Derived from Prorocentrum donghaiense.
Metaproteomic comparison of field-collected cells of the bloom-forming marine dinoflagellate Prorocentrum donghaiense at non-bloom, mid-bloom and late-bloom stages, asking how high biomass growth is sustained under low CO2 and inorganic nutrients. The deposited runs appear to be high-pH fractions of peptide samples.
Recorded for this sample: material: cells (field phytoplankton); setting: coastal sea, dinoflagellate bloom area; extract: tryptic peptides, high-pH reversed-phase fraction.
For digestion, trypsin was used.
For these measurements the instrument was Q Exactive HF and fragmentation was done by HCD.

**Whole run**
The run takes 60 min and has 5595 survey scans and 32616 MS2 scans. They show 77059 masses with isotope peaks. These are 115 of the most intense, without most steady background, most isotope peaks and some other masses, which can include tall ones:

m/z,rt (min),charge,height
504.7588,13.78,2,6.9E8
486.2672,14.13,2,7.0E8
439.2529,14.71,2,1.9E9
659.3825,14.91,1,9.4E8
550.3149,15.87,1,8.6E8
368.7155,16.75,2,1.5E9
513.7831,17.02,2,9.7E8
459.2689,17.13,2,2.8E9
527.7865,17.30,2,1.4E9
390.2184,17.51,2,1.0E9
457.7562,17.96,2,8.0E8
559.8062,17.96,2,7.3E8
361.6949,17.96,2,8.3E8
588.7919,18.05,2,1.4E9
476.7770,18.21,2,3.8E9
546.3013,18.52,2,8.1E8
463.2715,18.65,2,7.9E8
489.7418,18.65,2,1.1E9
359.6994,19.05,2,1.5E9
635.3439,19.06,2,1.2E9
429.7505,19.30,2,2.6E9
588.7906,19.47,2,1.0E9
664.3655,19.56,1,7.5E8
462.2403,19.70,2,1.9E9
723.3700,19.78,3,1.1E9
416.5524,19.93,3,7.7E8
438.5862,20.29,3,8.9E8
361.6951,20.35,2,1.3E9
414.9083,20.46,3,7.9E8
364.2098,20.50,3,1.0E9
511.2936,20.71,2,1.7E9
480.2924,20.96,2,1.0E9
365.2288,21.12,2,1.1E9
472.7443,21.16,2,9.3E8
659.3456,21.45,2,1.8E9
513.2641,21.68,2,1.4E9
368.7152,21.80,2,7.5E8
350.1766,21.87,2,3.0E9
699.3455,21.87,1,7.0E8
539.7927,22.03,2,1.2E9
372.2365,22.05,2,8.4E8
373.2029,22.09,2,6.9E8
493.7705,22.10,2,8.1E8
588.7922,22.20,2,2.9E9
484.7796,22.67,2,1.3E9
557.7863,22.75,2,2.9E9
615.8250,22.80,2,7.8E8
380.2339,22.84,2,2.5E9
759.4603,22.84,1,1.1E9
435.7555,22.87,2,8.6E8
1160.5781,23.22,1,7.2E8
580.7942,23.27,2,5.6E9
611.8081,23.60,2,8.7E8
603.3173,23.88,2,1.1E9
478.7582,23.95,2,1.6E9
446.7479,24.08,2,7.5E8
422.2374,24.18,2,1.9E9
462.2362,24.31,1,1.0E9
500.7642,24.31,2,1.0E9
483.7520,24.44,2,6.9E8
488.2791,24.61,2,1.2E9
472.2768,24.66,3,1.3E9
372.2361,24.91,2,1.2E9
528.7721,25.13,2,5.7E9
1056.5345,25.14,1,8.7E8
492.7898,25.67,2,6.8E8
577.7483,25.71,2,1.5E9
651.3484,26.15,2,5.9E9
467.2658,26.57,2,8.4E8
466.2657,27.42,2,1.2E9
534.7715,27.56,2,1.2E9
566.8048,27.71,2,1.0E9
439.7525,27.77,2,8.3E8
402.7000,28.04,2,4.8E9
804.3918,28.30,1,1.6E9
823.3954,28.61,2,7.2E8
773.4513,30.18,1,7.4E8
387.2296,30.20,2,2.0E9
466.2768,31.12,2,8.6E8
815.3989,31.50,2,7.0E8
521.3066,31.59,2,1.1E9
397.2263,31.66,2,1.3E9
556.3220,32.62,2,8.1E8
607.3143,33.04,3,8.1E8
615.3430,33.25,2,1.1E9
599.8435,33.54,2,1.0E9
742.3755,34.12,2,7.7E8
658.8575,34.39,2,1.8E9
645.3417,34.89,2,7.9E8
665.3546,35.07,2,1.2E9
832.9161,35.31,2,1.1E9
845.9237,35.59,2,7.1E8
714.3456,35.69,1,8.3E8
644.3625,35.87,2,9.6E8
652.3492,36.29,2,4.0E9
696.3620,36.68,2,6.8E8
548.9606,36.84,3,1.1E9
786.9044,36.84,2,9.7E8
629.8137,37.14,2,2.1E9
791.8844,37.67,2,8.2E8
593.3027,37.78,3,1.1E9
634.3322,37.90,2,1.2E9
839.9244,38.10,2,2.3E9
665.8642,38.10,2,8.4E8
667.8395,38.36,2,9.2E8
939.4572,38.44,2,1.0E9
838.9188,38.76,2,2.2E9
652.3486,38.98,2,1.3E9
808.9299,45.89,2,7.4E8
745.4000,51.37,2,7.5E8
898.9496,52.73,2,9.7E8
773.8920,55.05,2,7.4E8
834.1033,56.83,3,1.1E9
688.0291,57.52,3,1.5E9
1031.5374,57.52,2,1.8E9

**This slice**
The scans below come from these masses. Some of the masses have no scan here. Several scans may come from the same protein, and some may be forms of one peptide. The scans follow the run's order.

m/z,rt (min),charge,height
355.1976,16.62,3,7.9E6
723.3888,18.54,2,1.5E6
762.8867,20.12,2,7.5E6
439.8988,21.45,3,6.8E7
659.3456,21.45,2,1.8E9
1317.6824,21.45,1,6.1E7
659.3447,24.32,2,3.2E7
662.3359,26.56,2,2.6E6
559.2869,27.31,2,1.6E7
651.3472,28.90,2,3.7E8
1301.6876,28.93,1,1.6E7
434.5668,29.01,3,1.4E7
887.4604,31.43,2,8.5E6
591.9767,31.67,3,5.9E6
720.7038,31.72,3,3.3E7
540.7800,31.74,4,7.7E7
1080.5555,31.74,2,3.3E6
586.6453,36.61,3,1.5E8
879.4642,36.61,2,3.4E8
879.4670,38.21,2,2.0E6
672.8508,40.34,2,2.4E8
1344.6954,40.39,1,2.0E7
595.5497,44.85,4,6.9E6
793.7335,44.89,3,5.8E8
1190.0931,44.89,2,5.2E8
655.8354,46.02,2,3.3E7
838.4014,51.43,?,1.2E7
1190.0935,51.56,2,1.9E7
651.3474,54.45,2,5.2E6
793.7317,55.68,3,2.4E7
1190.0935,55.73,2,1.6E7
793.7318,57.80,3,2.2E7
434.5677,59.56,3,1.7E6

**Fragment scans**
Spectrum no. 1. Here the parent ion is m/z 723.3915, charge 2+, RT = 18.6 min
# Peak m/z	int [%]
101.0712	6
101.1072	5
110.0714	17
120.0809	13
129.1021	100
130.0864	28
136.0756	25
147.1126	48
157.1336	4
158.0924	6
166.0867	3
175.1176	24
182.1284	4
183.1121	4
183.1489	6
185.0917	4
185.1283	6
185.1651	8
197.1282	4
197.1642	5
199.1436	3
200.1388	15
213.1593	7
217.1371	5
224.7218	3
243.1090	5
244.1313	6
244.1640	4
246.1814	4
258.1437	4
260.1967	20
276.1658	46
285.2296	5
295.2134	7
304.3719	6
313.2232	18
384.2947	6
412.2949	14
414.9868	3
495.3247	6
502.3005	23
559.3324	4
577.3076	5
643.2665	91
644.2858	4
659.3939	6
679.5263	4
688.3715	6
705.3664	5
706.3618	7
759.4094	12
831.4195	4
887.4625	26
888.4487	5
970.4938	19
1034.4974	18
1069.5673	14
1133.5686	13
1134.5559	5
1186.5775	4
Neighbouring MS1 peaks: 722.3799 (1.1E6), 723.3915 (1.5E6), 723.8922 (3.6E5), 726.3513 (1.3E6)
Marked peaks:
101.1072,a1
129.1021,y1-H2O
130.0864,y1-NH3
147.1126,y1
182.1284,b2-H2O
183.1121,b2-NH3
200.1388,b2
243.1090,internal GNA
260.1967,y2
285.2296,a3
295.2134,b3-H2O
313.2232,b3
412.2949,b4
502.3005,y5
559.3324,b5
688.3715,y7
759.4094,y8
887.4625,y10
970.4938,y11-CH4SO
1034.4974,y11
1069.5673,y12-CH4SO
1133.5686,y12
1186.5775,b13
Best match: KAIVM(ox)GAAADGNALK
Estimated confidence: 99%

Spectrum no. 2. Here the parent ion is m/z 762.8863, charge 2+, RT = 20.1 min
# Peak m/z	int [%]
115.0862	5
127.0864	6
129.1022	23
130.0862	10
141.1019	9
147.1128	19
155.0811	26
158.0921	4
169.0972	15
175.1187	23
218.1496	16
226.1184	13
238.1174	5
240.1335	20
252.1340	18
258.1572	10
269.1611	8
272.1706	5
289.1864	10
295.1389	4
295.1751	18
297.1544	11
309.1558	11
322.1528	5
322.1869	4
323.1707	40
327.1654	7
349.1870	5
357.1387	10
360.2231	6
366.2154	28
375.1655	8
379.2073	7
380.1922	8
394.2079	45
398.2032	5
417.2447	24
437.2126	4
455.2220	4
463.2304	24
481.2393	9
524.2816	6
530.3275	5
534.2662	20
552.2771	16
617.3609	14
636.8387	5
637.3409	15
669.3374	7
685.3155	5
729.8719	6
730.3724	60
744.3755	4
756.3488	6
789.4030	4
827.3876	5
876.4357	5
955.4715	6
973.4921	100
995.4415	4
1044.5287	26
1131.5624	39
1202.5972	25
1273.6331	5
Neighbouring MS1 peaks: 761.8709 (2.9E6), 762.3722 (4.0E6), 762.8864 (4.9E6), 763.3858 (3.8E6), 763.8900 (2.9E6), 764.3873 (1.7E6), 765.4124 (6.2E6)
Marked peaks:
127.0864,a2
129.1022,y1-H2O
130.0862,y1-NH3
141.1019,internal PA-CO
147.1128,y1
155.0811,b2
169.0972,internal PA
218.1496,y2
226.1184,internal GPA
240.1335,internal PAA
252.1340,b3
289.1864,y3
295.1751,a4
297.1544,internal GPAA
323.1707,b4
327.1654,internal PAAS
357.1387,internal PSGD
360.2231,y4
366.2154,a5
394.2079,b5
398.2032,internal PAASA
417.2447,y5
463.2304,b6-H2O
481.2393,b6
524.2816,a7
530.3275,y6
534.2662,b7-H2O
552.2771,b7
617.3609,y7
789.4030,y9
876.4357,y10
973.4921,y11
995.4415,b12
1044.5287,y12
1131.5624,y13
1202.5972,y14
1273.6331,y15
Best match: PGPAASAPSGDSIGAAAK
Estimated confidence: 99%

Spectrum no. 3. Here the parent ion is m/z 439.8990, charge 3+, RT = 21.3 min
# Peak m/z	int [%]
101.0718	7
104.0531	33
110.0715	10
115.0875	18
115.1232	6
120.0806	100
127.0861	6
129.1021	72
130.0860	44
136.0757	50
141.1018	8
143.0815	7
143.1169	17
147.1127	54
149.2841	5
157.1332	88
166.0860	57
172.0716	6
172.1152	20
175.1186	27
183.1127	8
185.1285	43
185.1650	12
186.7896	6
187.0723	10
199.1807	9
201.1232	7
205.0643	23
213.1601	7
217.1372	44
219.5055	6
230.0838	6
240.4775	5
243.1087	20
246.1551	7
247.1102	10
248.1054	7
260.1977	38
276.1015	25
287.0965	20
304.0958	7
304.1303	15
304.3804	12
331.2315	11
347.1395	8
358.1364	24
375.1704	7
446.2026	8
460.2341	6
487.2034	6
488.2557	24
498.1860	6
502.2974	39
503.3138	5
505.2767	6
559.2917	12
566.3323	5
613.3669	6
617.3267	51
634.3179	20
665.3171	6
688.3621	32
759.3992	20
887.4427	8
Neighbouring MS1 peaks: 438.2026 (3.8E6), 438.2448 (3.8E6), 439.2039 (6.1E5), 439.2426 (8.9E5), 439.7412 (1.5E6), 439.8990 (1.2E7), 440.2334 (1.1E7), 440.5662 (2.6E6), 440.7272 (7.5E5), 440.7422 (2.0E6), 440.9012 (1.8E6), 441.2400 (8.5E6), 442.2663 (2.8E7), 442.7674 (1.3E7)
Compared with scan 1, this peptide measures about 128.09 Da lighter. The peaks in common include scan 1's y1, y2, y5, y7 and y8. Shifted by that mass: that scan's b3 to 185.1285 (b2 here).
Marked peaks:
104.0531,Imm-M
129.1021,y1-H2O
130.0860,y1-NH3
147.1127,y1
157.1332,a2
185.1285,b2
243.1087,internal GNA
260.1977,y2
276.1015,internal M(ox)GA
287.0965,internal DGN
304.1303,internal VM(ox)G
331.2315,y3
347.1395,internal M(ox)GAA
358.1364,internal ADGN
375.1704,internal VM(ox)GA
488.2557,b5
502.2974,y5
559.2917,b6
566.3323,b7-CH4SO
617.3267,y6
688.3621,y7
759.3992,y8
Best match: AIVM(ox)GAAADGNALK
Estimated confidence: 99%

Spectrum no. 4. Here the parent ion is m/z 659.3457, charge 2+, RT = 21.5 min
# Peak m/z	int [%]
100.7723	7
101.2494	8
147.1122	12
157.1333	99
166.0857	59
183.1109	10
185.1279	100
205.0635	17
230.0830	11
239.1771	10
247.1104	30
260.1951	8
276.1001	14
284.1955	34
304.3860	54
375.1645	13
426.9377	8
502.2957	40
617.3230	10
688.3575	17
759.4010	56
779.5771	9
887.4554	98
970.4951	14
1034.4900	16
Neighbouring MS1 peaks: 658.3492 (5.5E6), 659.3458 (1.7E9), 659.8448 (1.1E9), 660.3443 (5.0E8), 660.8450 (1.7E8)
Same neutral mass as scan 3, at another charge and at about the same time. Shared peaks include that scan's b2, y1, y2, y5, y6, y7 and y8.
Marked peaks:
147.1122,y1
157.1333,a2
185.1279,b2
205.0635,internal M(ox)G
247.1104,internal VM(ox)
260.1951,y2
276.1001,internal M(ox)GA
284.1955,b3
502.2957,y5
617.3230,y6
688.3575,y7
759.4010,y8
887.4554,y10
970.4951,y11-CH4SO
1034.4900,y11
Best match: AIVM(ox)GAAADGNALK
Estimated confidence: 99%

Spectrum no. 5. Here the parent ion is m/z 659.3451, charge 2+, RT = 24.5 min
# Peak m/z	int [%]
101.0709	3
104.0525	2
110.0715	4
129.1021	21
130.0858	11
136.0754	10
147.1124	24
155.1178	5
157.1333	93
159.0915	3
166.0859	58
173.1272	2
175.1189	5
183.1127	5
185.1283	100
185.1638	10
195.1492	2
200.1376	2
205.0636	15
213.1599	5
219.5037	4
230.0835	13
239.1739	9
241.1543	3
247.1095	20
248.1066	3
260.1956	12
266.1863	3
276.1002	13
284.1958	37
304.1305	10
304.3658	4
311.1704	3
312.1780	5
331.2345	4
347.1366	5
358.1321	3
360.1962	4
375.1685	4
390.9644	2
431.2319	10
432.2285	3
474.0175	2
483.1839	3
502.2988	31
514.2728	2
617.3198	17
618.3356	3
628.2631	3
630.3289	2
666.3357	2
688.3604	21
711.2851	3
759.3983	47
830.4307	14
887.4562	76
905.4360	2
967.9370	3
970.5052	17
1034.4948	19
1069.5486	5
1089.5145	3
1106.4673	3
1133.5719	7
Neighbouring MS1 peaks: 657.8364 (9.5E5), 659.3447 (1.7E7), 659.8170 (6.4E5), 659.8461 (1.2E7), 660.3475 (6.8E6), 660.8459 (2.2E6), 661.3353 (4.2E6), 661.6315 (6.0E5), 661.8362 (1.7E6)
Same neutral mass as scan 3, at another charge, but 3 min later. Shared peaks include that scan's b2, y1, y2, y3, y5, y6, y7 and y8.
Marked peaks:
104.0525,Imm-M
129.1021,y1-H2O
130.0858,y1-NH3
147.1124,y1
157.1333,a2
185.1283,b2
185.1638,internal IV-CO
205.0636,internal M(ox)G
213.1599,internal IV
247.1095,internal VM(ox)
260.1956,y2
266.1863,b3-H2O
276.1002,internal M(ox)GA
284.1958,b3
304.1305,internal VM(ox)G
331.2345,y3
347.1366,internal M(ox)GAA
358.1321,internal ADGN
360.1962,internal IVM(ox)
375.1685,internal VM(ox)GA
431.2319,b4
502.2988,y5
617.3198,y6
630.3289,b7
688.3604,y7
759.3983,y8
830.4307,y9
887.4562,y10
1034.4948,y11
1133.5719,y12
Best match: AIVM(ox)GAAADGNALK
Estimated confidence: 99%

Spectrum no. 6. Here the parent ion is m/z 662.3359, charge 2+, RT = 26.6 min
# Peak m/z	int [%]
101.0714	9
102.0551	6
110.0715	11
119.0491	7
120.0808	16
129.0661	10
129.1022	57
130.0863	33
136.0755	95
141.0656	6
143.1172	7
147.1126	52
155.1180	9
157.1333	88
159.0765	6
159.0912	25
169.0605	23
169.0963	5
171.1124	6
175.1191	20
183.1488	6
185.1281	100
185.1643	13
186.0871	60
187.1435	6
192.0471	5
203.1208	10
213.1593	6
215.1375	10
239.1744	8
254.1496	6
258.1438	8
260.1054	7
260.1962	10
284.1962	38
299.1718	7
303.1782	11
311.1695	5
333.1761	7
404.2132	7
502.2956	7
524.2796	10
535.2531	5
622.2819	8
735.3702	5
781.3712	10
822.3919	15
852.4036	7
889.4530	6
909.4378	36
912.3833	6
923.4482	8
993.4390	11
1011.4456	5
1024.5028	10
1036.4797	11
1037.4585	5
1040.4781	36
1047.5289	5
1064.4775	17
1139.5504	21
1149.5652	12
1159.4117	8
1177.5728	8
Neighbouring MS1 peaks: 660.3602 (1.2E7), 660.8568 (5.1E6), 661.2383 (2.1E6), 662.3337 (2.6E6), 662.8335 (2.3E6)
Against scan 4, this peptide measures about 5.98 Da heavier. Shared peaks include scan 4's b2, b3, y1, y2 and y5. Moved by the same mass: scan 4's y11 to 1040.4781.
Marked peaks:
101.0714,internal GA-CO
129.0661,internal GA
129.1022,y1-H2O
130.0863,y1-NH3
147.1126,y1
157.1333,a2
185.1281,b2
185.1643,internal IV-CO
186.0871,internal NA
213.1593,internal IV
260.1054,internal MGA
260.1962,y2
284.1962,b3
299.1718,internal NAL
502.2956,y5
622.2819,y6-NH3
781.3712,y8
909.4378,y10
993.4390,b11
1036.4797,a12
1040.4781,y11
1064.4775,b12
1139.5504,y12
1149.5652,a13
1177.5728,b13
Best match: AIVMGAAADGNALK plus a sodium ion in place of a proton (+21.982 Da), site not determined
Estimated confidence: 90%

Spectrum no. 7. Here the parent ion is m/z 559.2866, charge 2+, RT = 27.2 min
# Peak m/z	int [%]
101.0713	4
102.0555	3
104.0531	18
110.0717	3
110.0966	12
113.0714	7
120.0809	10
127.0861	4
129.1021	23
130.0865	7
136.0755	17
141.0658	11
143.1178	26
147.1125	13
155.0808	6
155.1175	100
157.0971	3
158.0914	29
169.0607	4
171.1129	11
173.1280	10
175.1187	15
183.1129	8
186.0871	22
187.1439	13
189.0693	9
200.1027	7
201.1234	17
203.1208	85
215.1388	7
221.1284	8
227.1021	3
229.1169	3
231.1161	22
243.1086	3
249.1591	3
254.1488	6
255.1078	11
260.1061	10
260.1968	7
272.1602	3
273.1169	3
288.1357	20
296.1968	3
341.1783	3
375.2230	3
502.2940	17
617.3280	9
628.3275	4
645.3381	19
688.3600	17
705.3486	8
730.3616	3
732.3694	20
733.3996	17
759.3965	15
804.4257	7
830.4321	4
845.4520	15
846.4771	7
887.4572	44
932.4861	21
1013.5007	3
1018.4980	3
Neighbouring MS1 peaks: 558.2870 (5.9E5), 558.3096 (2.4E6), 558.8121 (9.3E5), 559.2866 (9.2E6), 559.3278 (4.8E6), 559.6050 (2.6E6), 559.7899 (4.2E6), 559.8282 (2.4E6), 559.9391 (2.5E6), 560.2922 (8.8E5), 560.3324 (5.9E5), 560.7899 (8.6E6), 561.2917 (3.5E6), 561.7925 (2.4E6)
Relative to scan 3, the neutral mass is about 200.12 Da lighter. The peaks in common include that scan's y1, y2, y5, y6, y7 and y8. Moved by the same mass: scan 3's b5 to 288.1357 (b3 here).
Marked peaks:
104.0531,Imm-M
129.1021,y1-H2O
130.0865,y1-NH3
147.1125,y1
200.1027,internal GAA
203.1208,a2
231.1161,b2
243.1086,internal GNA
260.1061,internal MGA
260.1968,y2
288.1357,b3
502.2940,y5
617.3280,y6
688.3600,y7
759.3965,y8
830.4321,y9
887.4572,y10
1018.4980,y11
Best match: VMGAAADGNALK
Estimated confidence: 99%

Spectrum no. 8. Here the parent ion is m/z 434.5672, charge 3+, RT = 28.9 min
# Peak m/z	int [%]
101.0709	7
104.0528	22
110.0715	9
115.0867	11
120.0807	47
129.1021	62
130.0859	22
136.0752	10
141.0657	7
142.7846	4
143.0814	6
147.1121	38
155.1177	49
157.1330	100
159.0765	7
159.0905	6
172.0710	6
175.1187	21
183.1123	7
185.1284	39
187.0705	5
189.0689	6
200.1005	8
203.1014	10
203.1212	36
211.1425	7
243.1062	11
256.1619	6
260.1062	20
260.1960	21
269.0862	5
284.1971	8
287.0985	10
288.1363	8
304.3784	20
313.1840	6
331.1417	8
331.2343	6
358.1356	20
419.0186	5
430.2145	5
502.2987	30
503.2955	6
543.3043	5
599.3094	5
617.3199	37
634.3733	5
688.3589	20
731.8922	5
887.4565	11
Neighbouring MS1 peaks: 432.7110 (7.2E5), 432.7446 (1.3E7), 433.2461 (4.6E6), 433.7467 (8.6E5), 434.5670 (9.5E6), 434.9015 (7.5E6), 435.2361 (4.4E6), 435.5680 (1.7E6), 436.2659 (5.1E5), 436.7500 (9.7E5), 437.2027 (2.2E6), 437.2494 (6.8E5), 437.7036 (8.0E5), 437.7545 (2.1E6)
Against scan 3, this peptide measures about 16.00 Da lighter. Recurring here: that scan's b2, y1, y2, y3, y5, y6 and y7.
Marked peaks:
104.0528,Imm-M
115.0867,internal AA-CO
129.1021,y1-H2O
130.0859,y1-NH3
143.0814,internal AA
147.1121,y1
157.1330,a2
159.0765,internal AD-CO
172.0710,internal GN
185.1284,b2
187.0705,internal AD
189.0689,internal MG
243.1062,internal GNA
260.1062,internal MGA
260.1960,y2
284.1971,b3
287.0985,internal DGN
288.1363,internal VMG
331.1417,internal MGAA
331.2343,y3
358.1356,internal ADGN
502.2987,y5
599.3094,y6-H2O
617.3199,y6
688.3589,y7
887.4565,y10
Best match: AIVMGAAADGNALK
Estimated confidence: 99%

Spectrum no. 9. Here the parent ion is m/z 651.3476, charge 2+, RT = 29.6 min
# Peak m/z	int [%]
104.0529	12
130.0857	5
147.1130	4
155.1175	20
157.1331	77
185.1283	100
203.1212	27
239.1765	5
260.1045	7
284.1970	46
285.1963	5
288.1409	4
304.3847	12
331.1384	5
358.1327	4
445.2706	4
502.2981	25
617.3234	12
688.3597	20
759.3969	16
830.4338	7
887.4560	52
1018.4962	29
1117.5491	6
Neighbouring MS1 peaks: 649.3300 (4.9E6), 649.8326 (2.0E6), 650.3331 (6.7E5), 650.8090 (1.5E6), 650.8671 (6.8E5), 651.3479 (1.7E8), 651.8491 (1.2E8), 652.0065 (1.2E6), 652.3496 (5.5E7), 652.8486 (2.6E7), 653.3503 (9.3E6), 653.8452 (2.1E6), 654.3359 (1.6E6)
Same neutral mass as scan 8, at another charge. The peaks in common include scan 8's b2, b3, y1, y5, y6, y7 and y10.
Marked peaks:
104.0529,Imm-M
130.0857,y1-NH3
147.1130,y1
157.1331,a2
185.1283,b2
260.1045,internal MGA
284.1970,b3
358.1327,internal ADGN
445.2706,y4
502.2981,y5
617.3234,y6
688.3597,y7
759.3969,y8
830.4338,y9
887.4560,y10
1018.4962,y11
Best match: AIVMGAAADGNALK
Estimated confidence: 99%

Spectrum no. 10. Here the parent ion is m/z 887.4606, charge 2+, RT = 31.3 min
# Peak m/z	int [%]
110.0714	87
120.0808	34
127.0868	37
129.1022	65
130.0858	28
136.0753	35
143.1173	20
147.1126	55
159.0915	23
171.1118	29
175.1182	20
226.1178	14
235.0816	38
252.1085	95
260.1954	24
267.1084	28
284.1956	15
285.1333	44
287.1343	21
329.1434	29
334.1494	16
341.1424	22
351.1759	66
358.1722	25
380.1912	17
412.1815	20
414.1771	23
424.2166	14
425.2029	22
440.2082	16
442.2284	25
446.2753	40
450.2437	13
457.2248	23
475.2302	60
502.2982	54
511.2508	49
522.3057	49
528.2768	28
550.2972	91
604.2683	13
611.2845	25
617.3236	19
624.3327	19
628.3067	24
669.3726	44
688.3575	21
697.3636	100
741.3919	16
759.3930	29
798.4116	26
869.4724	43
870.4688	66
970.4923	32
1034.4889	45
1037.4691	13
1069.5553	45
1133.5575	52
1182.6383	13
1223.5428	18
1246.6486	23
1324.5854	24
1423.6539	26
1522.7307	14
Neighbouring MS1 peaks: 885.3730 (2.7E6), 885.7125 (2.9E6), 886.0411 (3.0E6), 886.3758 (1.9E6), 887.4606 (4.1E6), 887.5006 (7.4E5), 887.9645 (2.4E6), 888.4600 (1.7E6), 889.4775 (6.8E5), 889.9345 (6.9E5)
Relative to scan 1, this peptide measures about 328.14 Da heavier. Recurring here: scan 1's y1, y2, y5, y7, y8, y11 and y12. Moved by the same mass: that scan's b2 to 528.2768 (b5 here).
Marked peaks:
129.1022,y1-H2O
130.0858,y1-NH3
143.1173,a2
147.1126,y1
171.1118,b2
260.1954,y2
284.1956,internal AIV
329.1434,internal AAAD
358.1722,internal DK(carb)A
440.2082,b4-NH3
502.2982,y5
511.2508,b5-NH3
528.2768,b5
617.3236,y6
624.3327,b6-NH3
628.3067,b13-NH3²⁺
688.3575,y7
741.3919,y8-H2O
759.3930,y8
970.4923,y11-CH4SO
1034.4889,y11
1069.5553,y12-CH4SO
1133.5575,y12
1182.6383,y13-CH4SO
1246.6486,y13
Best match: AVDK(carb)AIVM(ox)GAAADGNALK
Estimated confidence: 80%
Close rivals: (carb)-AVDKAIVM(ox)GAAADGNALK (confidence 5%)
Localization is not certain.

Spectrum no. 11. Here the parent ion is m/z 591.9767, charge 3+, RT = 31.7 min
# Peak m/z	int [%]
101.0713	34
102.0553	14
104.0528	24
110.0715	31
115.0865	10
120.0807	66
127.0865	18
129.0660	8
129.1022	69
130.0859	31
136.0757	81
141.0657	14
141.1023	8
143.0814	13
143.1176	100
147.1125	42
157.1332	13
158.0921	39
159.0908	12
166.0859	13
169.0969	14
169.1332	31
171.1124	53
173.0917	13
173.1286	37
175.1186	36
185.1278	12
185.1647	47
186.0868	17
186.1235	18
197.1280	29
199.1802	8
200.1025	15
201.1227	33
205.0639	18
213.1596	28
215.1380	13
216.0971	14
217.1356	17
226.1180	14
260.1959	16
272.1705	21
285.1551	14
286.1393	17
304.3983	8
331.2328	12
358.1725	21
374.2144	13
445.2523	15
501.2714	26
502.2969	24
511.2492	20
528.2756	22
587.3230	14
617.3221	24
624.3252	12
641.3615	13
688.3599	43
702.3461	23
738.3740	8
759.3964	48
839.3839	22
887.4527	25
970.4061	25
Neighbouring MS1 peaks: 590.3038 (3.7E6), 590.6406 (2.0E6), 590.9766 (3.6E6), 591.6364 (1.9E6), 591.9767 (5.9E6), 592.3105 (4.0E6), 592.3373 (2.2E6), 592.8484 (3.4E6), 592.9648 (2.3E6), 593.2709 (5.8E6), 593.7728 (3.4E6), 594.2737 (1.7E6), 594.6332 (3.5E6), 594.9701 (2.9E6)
Relative to scan 1, this peptide measures about 328.14 Da heavier. Recurring here: scan 1's y1, y2, y5, y7 and y8. Moved by the same mass: scan 1's b2 to 528.2756 (b5 here), b3 to 641.3615 (b6 here).
Marked peaks:
104.0528,Imm-M
129.1022,y1-H2O
130.0859,y1-NH3
143.1176,a2
147.1125,y1
171.1124,b2
200.1025,internal GAA
260.1959,y2
286.1393,b3
331.2328,y3
358.1725,internal DK(carb)A
502.2969,y5
511.2492,b5-NH3
528.2756,b5
617.3221,y6
641.3615,b6
688.3599,y7
759.3964,y8
887.4527,precursor²⁺
Best match: AVDK(carb)AIVM(ox)GAAADGNALK
Estimated confidence: 85%

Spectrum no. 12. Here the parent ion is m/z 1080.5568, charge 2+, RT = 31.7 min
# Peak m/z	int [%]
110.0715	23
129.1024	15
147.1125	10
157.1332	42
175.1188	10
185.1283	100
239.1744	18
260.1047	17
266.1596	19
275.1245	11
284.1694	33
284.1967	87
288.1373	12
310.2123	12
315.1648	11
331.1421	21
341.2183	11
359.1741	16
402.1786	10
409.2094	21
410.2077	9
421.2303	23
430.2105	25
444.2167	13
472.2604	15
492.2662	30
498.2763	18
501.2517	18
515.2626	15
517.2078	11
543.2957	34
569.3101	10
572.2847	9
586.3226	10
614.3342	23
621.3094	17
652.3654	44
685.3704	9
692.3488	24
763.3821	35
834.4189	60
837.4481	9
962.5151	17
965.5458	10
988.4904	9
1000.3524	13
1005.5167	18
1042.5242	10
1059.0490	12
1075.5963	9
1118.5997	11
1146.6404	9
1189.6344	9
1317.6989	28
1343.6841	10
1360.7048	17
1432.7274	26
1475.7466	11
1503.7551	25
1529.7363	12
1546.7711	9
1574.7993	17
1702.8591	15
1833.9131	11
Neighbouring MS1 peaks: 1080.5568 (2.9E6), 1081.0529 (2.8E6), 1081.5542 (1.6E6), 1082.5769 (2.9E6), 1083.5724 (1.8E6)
Against scan 9, the neutral mass is about 858.42 Da heavier. The peaks in common include that scan's b2, b3 and y1. Shifted by that mass: that scan's y5 to 1360.7048 (y13 here), y6 to 1475.7466 (y14 here), y7 to 1546.7711 (y15 here).
Marked peaks:
110.0715,Imm-H
129.1024,y1-H2O
147.1125,y1
157.1332,a2
185.1283,b2
260.1047,internal MGA
266.1596,y2-H2O
275.1245,internal HH
284.1694,y2
284.1967,b3
288.1373,internal VMG
331.1421,internal MGAA
359.1741,internal VMGA
421.2303,y3
472.2604,b5
492.2662,y4
543.2957,b6
586.3226,y11-H2O²⁺
614.3342,b7
621.3094,y5
685.3704,b8
692.3488,y6
763.3821,y7
834.4189,y8
988.4904,y20²⁺
1005.5167,y9
1118.5997,y10
1189.6344,y11
1343.6841,y13-NH3
1360.7048,y13
1475.7466,y14
1529.7363,y15-NH3
1546.7711,y15
Best match: AIVMGAAADGNALK(carb)AAAEAHHK
Estimated confidence: 85%

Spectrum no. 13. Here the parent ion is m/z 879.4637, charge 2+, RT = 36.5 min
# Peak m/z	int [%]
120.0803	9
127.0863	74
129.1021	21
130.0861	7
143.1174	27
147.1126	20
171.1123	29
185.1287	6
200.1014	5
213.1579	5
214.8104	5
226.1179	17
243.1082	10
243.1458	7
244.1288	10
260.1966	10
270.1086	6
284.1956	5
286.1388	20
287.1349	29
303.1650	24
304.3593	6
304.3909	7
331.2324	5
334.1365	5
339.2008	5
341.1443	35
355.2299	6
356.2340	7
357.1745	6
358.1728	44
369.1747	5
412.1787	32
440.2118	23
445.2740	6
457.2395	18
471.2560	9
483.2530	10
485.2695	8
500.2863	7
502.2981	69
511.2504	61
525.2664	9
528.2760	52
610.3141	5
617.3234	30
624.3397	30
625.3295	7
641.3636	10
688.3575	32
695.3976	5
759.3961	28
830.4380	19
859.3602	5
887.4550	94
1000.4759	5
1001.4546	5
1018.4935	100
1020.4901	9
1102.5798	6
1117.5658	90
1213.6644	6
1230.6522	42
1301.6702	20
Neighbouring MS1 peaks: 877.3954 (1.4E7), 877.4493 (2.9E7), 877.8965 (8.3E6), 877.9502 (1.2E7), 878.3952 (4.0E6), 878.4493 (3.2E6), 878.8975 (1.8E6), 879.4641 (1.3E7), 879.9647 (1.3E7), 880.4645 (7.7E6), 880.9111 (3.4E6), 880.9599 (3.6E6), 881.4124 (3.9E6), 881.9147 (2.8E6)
Compared with scan 11, this peptide measures about 16.00 Da lighter. The peaks in common include that scan's b6, y1, y2, y3, y5, y6, y7 and y8.
Marked peaks:
129.1021,y1-H2O
130.0861,y1-NH3
143.1174,a2
147.1126,y1
171.1123,b2
185.1287,internal AI
200.1014,internal GAA
213.1579,internal IV
243.1082,internal GNA
243.1458,internal K(carb)A
260.1966,y2
284.1956,internal AIV
286.1388,b3
287.1349,internal DK(carb)
331.2324,y3
358.1728,internal DK(carb)A
440.2118,b4-NH3
445.2740,y4
457.2395,b4
471.2560,internal DK(carb)AI
485.2695,y5-NH3
502.2981,y5
511.2504,b5-NH3
528.2760,b5
617.3234,y6
624.3397,b6-NH3
641.3636,b6
688.3575,y7
759.3961,y8
830.4380,y9
887.4550,y10
1000.4759,y11-H2O
1018.4935,y11
1117.5658,y12
1230.6522,y13
1301.6702,y14
Best match: AVDK(carb)AIVMGAAADGNALK
Estimated confidence: 90%

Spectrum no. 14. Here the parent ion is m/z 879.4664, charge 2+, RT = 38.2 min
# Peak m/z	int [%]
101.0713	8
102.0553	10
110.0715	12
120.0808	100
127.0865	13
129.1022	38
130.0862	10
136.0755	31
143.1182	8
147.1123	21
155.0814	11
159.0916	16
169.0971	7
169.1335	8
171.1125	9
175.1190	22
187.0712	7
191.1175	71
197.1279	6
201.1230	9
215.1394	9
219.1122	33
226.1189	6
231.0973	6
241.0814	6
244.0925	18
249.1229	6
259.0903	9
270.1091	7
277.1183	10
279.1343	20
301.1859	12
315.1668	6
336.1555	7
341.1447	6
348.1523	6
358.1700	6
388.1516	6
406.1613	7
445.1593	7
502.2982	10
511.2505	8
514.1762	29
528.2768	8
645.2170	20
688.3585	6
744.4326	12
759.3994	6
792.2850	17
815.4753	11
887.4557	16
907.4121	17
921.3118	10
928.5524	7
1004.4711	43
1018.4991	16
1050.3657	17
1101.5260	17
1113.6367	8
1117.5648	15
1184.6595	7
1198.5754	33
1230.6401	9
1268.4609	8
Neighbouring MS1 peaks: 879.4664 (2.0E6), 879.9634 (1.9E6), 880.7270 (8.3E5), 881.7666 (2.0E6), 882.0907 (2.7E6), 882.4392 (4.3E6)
Marked peaks:
129.1022,y1-H2O
130.0862,y1-NH3
143.1182,a2
147.1123,y1
171.1125,b2
502.2982,y5
511.2505,b5-NH3
528.2768,b5
688.3585,y7
759.3994,y8
887.4557,y10
1018.4991,y11
1117.5648,y12
1230.6401,y13
Best match: AVDK(carb)AIVMGAAADGNALK
Estimated confidence: 40%

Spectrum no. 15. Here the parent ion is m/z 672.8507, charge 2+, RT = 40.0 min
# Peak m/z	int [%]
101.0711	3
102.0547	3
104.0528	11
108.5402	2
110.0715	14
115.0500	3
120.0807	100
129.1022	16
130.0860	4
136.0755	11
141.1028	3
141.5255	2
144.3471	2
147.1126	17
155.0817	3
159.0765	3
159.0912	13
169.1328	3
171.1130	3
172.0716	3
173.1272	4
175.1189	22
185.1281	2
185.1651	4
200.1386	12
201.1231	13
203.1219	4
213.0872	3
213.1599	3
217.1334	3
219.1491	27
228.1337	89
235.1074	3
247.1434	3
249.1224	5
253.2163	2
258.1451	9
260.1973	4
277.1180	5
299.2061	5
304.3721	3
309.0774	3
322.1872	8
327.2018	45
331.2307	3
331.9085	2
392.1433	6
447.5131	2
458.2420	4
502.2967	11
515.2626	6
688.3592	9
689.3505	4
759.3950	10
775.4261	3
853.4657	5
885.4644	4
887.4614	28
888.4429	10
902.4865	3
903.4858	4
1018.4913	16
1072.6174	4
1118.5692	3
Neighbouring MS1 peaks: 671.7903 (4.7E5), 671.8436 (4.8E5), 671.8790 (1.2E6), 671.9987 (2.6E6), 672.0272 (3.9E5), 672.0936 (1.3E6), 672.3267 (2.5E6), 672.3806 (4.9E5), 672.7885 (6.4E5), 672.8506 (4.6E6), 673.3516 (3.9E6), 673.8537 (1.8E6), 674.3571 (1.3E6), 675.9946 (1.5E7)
Relative to scan 9, this peptide measures about 43.01 Da heavier. Recurring here: that scan's y1, y5, y7, y8, y10 and y11. Shifted by that mass: scan 9's b2 to 228.1337, b3 to 327.2018.
Marked peaks:
104.0528,Imm-M
115.0500,b1
129.1022,y1-H2O
130.0860,y1-NH3
147.1126,y1
172.0716,internal GN
185.1281,internal AL
185.1651,internal IV-CO
200.1386,a2
213.1599,internal IV
228.1337,b2
260.1973,y2
299.2061,a3
327.2018,b3
331.2307,y3
458.2420,b4
502.2967,y5
515.2626,b5
688.3592,y7
759.3950,y8
887.4614,y10
1018.4913,y11
Best match: (carb)-AIVMGAAADGNALK
Estimated confidence: 90%

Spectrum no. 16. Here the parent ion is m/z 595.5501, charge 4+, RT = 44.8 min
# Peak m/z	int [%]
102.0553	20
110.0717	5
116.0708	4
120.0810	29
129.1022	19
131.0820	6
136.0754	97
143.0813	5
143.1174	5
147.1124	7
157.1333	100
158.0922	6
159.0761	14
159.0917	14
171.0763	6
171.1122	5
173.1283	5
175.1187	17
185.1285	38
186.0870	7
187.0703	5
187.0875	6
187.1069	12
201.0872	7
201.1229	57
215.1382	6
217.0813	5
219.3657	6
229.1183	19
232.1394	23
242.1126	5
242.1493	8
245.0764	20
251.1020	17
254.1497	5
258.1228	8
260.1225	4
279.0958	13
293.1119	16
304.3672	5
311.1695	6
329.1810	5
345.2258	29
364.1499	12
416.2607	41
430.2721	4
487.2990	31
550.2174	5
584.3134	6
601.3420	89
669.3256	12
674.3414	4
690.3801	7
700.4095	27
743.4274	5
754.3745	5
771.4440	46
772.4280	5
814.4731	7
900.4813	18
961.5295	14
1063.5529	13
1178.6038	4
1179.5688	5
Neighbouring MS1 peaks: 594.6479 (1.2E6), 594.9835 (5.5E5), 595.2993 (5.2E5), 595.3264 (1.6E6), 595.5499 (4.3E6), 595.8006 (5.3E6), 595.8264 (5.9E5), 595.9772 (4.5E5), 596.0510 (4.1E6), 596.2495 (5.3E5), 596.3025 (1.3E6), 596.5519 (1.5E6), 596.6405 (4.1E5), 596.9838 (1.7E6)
Marked peaks:
102.0553,Imm-E
131.0820,internal AS-CO
136.0754,Imm-Y
143.0813,internal AA
143.1174,internal IG-CO
157.1333,a2
158.0922,y1-NH3
159.0761,internal AS
171.1122,internal IG
173.1283,internal SI-CO
175.1187,y1
185.1285,b2
186.0870,internal NA
187.0703,internal DA
201.0872,internal EA
201.1229,internal SI
229.1183,internal ID
232.1394,y2
242.1126,internal TSA-H2O
242.1493,b3
251.1020,internal DY-CO
260.1225,internal TSA
279.0958,internal DY
293.1119,internal YE
311.1695,b4-H2O
329.1810,b4
345.2258,y3
364.1499,internal YEA
416.2607,y4
487.2990,y5
584.3134,y6-NH3
601.3420,y6
700.4095,y7
754.3745,b9-H2O
771.4440,y8
900.4813,y9
1063.5529,y10
Best match: AIGSIDASGVTSAADYEAVNAALGR
Estimated confidence: 99%

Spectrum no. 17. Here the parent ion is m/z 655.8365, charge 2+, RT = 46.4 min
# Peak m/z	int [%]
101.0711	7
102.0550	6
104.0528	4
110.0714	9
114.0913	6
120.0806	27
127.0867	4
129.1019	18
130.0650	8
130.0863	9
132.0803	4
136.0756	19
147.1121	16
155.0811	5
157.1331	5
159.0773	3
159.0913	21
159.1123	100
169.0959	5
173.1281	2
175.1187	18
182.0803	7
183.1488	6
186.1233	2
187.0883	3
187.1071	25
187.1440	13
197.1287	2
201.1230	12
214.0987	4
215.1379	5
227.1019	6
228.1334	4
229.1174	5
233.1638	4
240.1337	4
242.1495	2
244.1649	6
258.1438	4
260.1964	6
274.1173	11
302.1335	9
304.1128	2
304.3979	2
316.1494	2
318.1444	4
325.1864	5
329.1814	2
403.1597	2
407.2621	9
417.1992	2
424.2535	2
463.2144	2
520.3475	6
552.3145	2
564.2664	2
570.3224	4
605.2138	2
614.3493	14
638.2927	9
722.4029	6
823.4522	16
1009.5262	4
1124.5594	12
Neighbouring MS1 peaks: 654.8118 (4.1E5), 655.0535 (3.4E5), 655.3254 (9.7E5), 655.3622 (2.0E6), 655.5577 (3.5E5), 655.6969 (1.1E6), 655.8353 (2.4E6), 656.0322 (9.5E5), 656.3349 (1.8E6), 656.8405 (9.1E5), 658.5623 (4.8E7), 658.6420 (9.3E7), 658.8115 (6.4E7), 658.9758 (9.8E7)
Marked peaks:
120.0806,Imm-F
129.1019,y1-H2O
130.0863,y1-NH3
147.1121,y1
159.0913,Imm-W
159.1123,a2
169.0959,b2-H2O
187.1071,b2
201.1230,internal DI-CO
229.1174,internal DI
260.1964,y2
302.1335,b3
304.1128,internal TSD
316.1494,internal SDI
403.1597,internal DWT
407.2621,y3
417.1992,internal TSDI
463.2144,internal SDIF
520.3475,y4
722.4029,y6
823.4522,y7
1009.5262,y8
1124.5594,y9
Best match: SVDWTSDIFIK
Estimated confidence: 99%

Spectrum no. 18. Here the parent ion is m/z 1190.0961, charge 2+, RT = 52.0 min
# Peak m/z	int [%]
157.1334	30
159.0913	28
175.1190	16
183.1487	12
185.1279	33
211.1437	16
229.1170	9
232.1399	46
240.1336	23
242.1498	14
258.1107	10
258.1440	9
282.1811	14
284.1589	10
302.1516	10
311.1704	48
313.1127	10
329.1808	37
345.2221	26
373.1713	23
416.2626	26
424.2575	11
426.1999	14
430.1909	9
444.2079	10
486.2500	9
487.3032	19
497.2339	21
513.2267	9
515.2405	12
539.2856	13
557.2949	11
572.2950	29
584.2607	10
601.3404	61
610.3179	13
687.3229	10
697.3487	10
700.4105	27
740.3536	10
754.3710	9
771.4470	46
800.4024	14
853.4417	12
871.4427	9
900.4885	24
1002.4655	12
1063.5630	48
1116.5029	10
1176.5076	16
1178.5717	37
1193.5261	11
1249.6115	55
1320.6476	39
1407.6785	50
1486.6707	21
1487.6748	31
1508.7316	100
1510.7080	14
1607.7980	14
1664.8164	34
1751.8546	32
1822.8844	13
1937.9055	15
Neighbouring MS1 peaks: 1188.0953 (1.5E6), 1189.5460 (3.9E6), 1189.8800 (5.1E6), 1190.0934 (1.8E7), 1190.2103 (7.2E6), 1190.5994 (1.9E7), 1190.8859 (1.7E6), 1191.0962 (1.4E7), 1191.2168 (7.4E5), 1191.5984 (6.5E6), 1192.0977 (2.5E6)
The same neutral mass as scan 16, in a different charge state, but 7 min later. Recurring here: that scan's y3, y4, y5, y6, y7, y8, y9 and y10.
Marked peaks:
157.1334,a2
175.1190,y1
185.1279,b2
229.1170,internal ID
232.1399,y2
240.1336,internal IGS-H2O
242.1498,b3
258.1440,internal IGS
311.1704,b4-H2O
329.1808,b4
345.2221,y3
373.1713,internal GSID
416.2626,y4
424.2575,b5-H2O
487.3032,y5
539.2856,b6-H2O
557.2949,b6
601.3404,y6
610.3179,b7-H2O
697.3487,b8-H2O
700.4105,y7
754.3710,b9-H2O
771.4470,y8
853.4417,b10-H2O
871.4427,b10
900.4885,y9
1063.5630,y10
1178.5717,y11
1249.6115,y12
1320.6476,y13
1407.6785,y14
1508.7316,y15
1607.7980,y16
1664.8164,y17
1751.8546,y18
1822.8844,y19
1937.9055,y20
Best match: AIGSIDASGVTSAADYEAVNAALGR
Estimated confidence: 99%

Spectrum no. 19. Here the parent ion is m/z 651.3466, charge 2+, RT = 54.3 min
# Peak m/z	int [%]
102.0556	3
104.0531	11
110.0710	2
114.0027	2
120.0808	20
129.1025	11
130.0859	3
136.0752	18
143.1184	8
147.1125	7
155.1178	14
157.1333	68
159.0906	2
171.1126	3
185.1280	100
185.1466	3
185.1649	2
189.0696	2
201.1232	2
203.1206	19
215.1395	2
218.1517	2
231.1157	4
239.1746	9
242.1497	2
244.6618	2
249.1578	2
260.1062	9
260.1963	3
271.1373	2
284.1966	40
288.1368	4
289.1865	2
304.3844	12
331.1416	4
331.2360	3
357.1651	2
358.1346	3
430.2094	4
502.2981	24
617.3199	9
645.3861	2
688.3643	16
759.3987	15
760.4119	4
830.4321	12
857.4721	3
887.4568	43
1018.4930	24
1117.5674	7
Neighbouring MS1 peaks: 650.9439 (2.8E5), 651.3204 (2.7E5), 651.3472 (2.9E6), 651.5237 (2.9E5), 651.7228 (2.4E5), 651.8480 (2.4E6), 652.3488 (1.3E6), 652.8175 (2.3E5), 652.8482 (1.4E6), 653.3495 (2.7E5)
The same neutral mass as scan 8, at another charge, but 25 min later. Shared peaks include that scan's b3, y1, y2, y3, y5, y6, y7 and y10.
Marked peaks:
104.0531,Imm-M
129.1025,y1-H2O
130.0859,y1-NH3
147.1125,y1
157.1333,a2
185.1280,b2
189.0696,internal MG
203.1206,internal VM-CO
231.1157,internal VM
260.1062,internal MGA
260.1963,y2
271.1373,internal GAAA
284.1966,b3
288.1368,internal VMG
331.1416,internal MGAA
331.2360,y3
358.1346,internal ADGN
502.2981,y5
617.3199,y6
688.3643,y7
759.3987,y8
830.4321,y9
887.4568,y10
1018.4930,y11
1117.5674,y12
Best match: AIVMGAAADGNALK
Estimated confidence: 99%

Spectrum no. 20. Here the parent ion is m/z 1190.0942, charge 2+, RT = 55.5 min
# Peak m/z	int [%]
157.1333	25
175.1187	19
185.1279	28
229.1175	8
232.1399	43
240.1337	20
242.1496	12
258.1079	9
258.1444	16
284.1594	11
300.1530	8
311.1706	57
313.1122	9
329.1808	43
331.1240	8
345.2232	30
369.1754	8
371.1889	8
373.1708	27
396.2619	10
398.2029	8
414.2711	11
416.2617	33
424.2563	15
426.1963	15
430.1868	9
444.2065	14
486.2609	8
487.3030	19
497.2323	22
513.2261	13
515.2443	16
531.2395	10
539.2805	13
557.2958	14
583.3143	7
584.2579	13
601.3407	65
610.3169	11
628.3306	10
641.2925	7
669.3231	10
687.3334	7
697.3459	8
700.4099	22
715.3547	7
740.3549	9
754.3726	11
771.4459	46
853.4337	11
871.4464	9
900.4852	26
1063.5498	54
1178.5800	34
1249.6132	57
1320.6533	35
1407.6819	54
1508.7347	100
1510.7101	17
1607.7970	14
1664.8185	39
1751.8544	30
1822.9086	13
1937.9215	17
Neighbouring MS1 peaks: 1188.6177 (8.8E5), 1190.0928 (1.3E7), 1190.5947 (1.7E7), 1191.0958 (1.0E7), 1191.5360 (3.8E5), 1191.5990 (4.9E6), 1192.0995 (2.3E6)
Same neutral mass as scan 16, at another charge, but 11 min later. Recurring here: that scan's y3, y4, y5, y6, y7, y8, y9 and y10.
Marked peaks:
157.1333,a2
175.1187,y1
185.1279,b2
229.1175,internal ID
232.1399,y2
240.1337,internal IGS-H2O
242.1496,b3
258.1079,internal AAD
258.1444,internal IGS
300.1530,internal IDA
311.1706,b4-H2O
329.1808,b4
331.1240,internal DASG
345.2232,y3
373.1708,internal GSID
416.2617,y4
424.2563,b5-H2O
487.3030,y5
539.2805,b6-H2O
557.2958,b6
601.3407,y6
610.3169,b7-H2O
628.3306,b7
697.3459,b8-H2O
700.4099,y7
715.3547,b8
754.3726,b9-H2O
771.4459,y8
853.4337,b10-H2O
871.4464,b10
900.4852,y9
1063.5498,y10
1178.5800,y11
1249.6132,y12
1320.6533,y13
1407.6819,y14
1508.7347,y15
1607.7970,y16
1664.8185,y17
1751.8544,y18
1822.9086,y19
1937.9215,y20
Best match: AIGSIDASGVTSAADYEAVNAALGR
Estimated confidence: 99%

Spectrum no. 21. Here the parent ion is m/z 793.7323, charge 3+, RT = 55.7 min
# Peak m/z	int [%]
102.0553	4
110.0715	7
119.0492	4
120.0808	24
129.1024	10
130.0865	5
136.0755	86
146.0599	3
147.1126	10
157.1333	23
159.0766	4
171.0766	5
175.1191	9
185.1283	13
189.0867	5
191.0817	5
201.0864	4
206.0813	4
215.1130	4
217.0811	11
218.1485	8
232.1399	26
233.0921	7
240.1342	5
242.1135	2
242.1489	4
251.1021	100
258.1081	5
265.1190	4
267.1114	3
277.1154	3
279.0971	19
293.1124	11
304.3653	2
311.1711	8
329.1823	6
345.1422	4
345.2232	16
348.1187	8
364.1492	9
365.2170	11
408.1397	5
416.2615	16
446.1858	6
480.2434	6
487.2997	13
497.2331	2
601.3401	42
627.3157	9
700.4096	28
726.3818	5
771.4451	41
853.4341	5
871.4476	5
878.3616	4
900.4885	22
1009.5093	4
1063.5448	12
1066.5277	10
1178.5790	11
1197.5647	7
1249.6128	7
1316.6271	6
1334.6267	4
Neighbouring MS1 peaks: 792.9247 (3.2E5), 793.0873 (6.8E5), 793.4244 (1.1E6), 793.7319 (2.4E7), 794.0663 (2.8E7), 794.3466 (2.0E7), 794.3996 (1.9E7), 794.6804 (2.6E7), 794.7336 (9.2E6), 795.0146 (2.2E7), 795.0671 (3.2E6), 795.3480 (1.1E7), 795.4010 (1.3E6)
Same neutral mass as scan 20, in a different charge state and at about the same time. Recurring here: scan 20's y5, y6, y7, y8, y9, y10, y11 and y12.
Marked peaks:
102.0553,Imm-E
136.0755,Imm-Y
157.1333,a2
159.0766,internal AS
171.0766,internal TS-H2O
175.1191,y1
185.1283,b2
189.0867,internal TS
201.0864,internal EA
215.1130,y2-NH3
232.1399,y2
242.1489,b3
251.1021,internal DY-CO
258.1081,internal AAD
265.1190,internal YE-CO
279.0971,internal DY
293.1124,internal YE
311.1711,b4-H2O
329.1823,b4
345.1422,internal SAAD
345.2232,y3
364.1492,internal YEA
408.1397,internal DYE
416.2615,y4
487.2997,y5
601.3401,y6
700.4096,y7
771.4451,y8
853.4341,b10-H2O
871.4476,b10
900.4885,y9
1063.5448,y10
1178.5790,y11
1249.6128,y12
1316.6271,b15
Best match: AIGSIDASGVTSAADYEAVNAALGR
Estimated confidence: 99%

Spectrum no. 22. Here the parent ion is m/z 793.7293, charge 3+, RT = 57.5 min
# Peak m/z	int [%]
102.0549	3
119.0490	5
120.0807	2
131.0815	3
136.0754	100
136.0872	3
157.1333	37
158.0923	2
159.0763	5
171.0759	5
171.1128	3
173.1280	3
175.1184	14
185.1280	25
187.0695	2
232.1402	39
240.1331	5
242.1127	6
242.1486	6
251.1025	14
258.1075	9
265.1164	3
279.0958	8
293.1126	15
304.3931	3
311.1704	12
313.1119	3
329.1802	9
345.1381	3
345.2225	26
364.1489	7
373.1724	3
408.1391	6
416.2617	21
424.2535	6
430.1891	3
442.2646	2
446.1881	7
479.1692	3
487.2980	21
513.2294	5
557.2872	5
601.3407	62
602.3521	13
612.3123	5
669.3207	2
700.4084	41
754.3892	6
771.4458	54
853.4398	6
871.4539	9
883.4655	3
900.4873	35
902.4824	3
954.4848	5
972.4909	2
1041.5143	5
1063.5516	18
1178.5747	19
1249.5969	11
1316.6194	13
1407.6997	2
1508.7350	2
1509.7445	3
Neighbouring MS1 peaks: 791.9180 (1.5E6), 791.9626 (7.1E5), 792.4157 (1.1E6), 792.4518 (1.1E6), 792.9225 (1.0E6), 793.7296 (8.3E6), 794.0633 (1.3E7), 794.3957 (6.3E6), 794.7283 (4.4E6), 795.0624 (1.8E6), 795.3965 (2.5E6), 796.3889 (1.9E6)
The same neutral mass as scan 16, at another charge, but 13 min later. Shared peaks include scan 16's y3, y4, y5, y6, y7, y8, y9 and y10.
Marked peaks:
102.0549,Imm-E
131.0815,internal AS-CO
136.0754,Imm-Y
157.1333,a2
158.0923,y1-NH3
159.0763,internal AS
171.1128,internal IG
175.1184,y1
185.1280,b2
187.0695,internal DA
232.1402,y2
242.1486,b3
251.1025,internal DY-CO
258.1075,internal AAD
265.1164,internal YE-CO
279.0958,internal DY
293.1126,internal YE
311.1704,b4-H2O
329.1802,b4
345.1381,internal SAAD
345.2225,y3
364.1489,internal YEA
373.1724,internal GSID
408.1391,internal DYE
416.2617,y4
424.2535,b5-H2O
442.2646,b5
487.2980,y5
557.2872,b6
601.3407,y6
700.4084,y7
771.4458,y8
853.4398,b10-H2O
871.4539,b10
883.4655,y9-NH3
900.4873,y9
954.4848,b11-H2O
972.4909,b11
1041.5143,b12-H2O
1063.5516,y10
1178.5747,y11
1249.5969,y12
1316.6194,b15
1407.6997,y14
1508.7350,y15
1509.7445,y15 13C
Best match: AIGSIDASGVTSAADYEAVNAALGR
Estimated confidence: 99%

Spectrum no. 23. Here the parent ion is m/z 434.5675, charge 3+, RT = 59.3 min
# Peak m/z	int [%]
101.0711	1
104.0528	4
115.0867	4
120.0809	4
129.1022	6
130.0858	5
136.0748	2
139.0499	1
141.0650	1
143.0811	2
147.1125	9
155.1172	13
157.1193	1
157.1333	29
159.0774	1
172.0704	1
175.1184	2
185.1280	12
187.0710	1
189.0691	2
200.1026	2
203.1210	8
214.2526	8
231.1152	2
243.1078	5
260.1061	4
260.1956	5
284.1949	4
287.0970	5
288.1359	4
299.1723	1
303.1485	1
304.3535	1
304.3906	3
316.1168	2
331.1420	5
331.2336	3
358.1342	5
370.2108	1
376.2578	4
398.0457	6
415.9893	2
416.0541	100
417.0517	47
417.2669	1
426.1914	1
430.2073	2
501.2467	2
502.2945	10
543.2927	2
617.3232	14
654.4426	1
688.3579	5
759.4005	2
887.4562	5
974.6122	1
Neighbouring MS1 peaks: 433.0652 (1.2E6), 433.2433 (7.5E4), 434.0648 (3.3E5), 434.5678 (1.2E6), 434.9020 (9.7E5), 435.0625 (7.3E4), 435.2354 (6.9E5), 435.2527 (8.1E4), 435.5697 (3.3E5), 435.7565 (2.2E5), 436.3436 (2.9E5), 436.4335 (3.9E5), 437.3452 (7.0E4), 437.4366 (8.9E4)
Same neutral mass as scan 9, in a different charge state, but 30 min later. Recurring here: that scan's b2, b3, y1, y5, y6, y7, y8 and y10.
Marked peaks:
104.0528,Imm-M
129.1022,y1-H2O
130.0858,y1-NH3
147.1125,y1
157.1333,a2
185.1280,b2
200.1026,internal GAA
243.1078,internal GNA
260.1061,internal MGA
260.1956,y2
284.1949,b3
287.0970,internal DGN
288.1359,internal VMG
299.1723,internal NAL
331.1420,internal MGAA
331.2336,y3
358.1342,internal ADGN
502.2945,y5
543.2927,b6
617.3232,y6
688.3579,y7
759.4005,y8
887.4562,y10
Best match: AIVMGAAADGNALK
Estimated confidence: 99%

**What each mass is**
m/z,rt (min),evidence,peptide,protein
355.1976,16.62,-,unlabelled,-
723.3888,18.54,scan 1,KAIVM(ox)GAAADGNALK,PCP
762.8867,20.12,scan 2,PGPAASAPSGDSIGAAAK,PCP
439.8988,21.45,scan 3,AIVM(ox)GAAADGNALK,PCP
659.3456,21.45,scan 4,AIVM(ox)GAAADGNALK,PCP
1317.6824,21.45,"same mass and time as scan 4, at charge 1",AIVM(ox)GAAADGNALK,PCP
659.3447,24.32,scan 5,AIVM(ox)GAAADGNALK,PCP
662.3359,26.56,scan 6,AIVMGAAADGNALK + a sodium ion in place of a proton (+21.982 Da) (site open),PCP
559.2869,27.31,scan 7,VMGAAADGNALK,PCP
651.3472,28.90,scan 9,AIVMGAAADGNALK,PCP
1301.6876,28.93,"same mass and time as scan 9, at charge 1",AIVMGAAADGNALK,PCP
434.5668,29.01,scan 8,AIVMGAAADGNALK,PCP
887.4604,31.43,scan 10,AVDK(carb)AIVM(ox)GAAADGNALK (site uncertain),PCP
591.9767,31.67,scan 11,AVDK(carb)AIVM(ox)GAAADGNALK,PCP
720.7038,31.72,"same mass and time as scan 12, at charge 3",AIVMGAAADGNALK(carb)AAAEAHHK,PCP
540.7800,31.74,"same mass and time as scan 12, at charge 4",AIVMGAAADGNALK(carb)AAAEAHHK,PCP
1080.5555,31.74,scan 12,AIVMGAAADGNALK(carb)AAAEAHHK,PCP
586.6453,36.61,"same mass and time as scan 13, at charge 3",AVDK(carb)AIVMGAAADGNALK,PCP
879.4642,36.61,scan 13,AVDK(carb)AIVMGAAADGNALK,PCP
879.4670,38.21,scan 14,AVDK(carb)AIVMGAAADGNALK (only a guess),"PCP, if the peptide is right"
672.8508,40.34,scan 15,(carb)-AIVMGAAADGNALK,PCP
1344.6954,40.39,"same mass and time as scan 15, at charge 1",(carb)-AIVMGAAADGNALK,PCP
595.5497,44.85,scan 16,AIGSIDASGVTSAADYEAVNAALGR,PCP
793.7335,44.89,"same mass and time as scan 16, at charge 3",AIGSIDASGVTSAADYEAVNAALGR,PCP
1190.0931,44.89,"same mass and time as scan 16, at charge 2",AIGSIDASGVTSAADYEAVNAALGR,PCP
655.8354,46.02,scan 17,SVDWTSDIFIK,PCP
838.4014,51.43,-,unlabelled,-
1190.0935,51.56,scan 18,AIGSIDASGVTSAADYEAVNAALGR,PCP
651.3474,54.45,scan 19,AIVMGAAADGNALK,PCP
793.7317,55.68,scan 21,AIGSIDASGVTSAADYEAVNAALGR,PCP
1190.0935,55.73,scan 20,AIGSIDASGVTSAADYEAVNAALGR,PCP
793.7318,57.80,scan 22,AIGSIDASGVTSAADYEAVNAALGR,PCP
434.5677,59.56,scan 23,AIVMGAAADGNALK,PCP

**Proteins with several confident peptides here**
- Scans 1, 2, 3, 4, 5, 6, 7, 8, 9, 10, 11, 12, 13, 15, 16, 17, 18, 19, 20, 21, 22 and 23: 8 peptides of Peridinin-chlorophyll a-binding protein (PCP, A0A2U8YM09, Prorocentrum donghaiense). These scans cover residues 207-224, 236-246 and 259-309 of its 365 residues. Scan 14 may belong here too.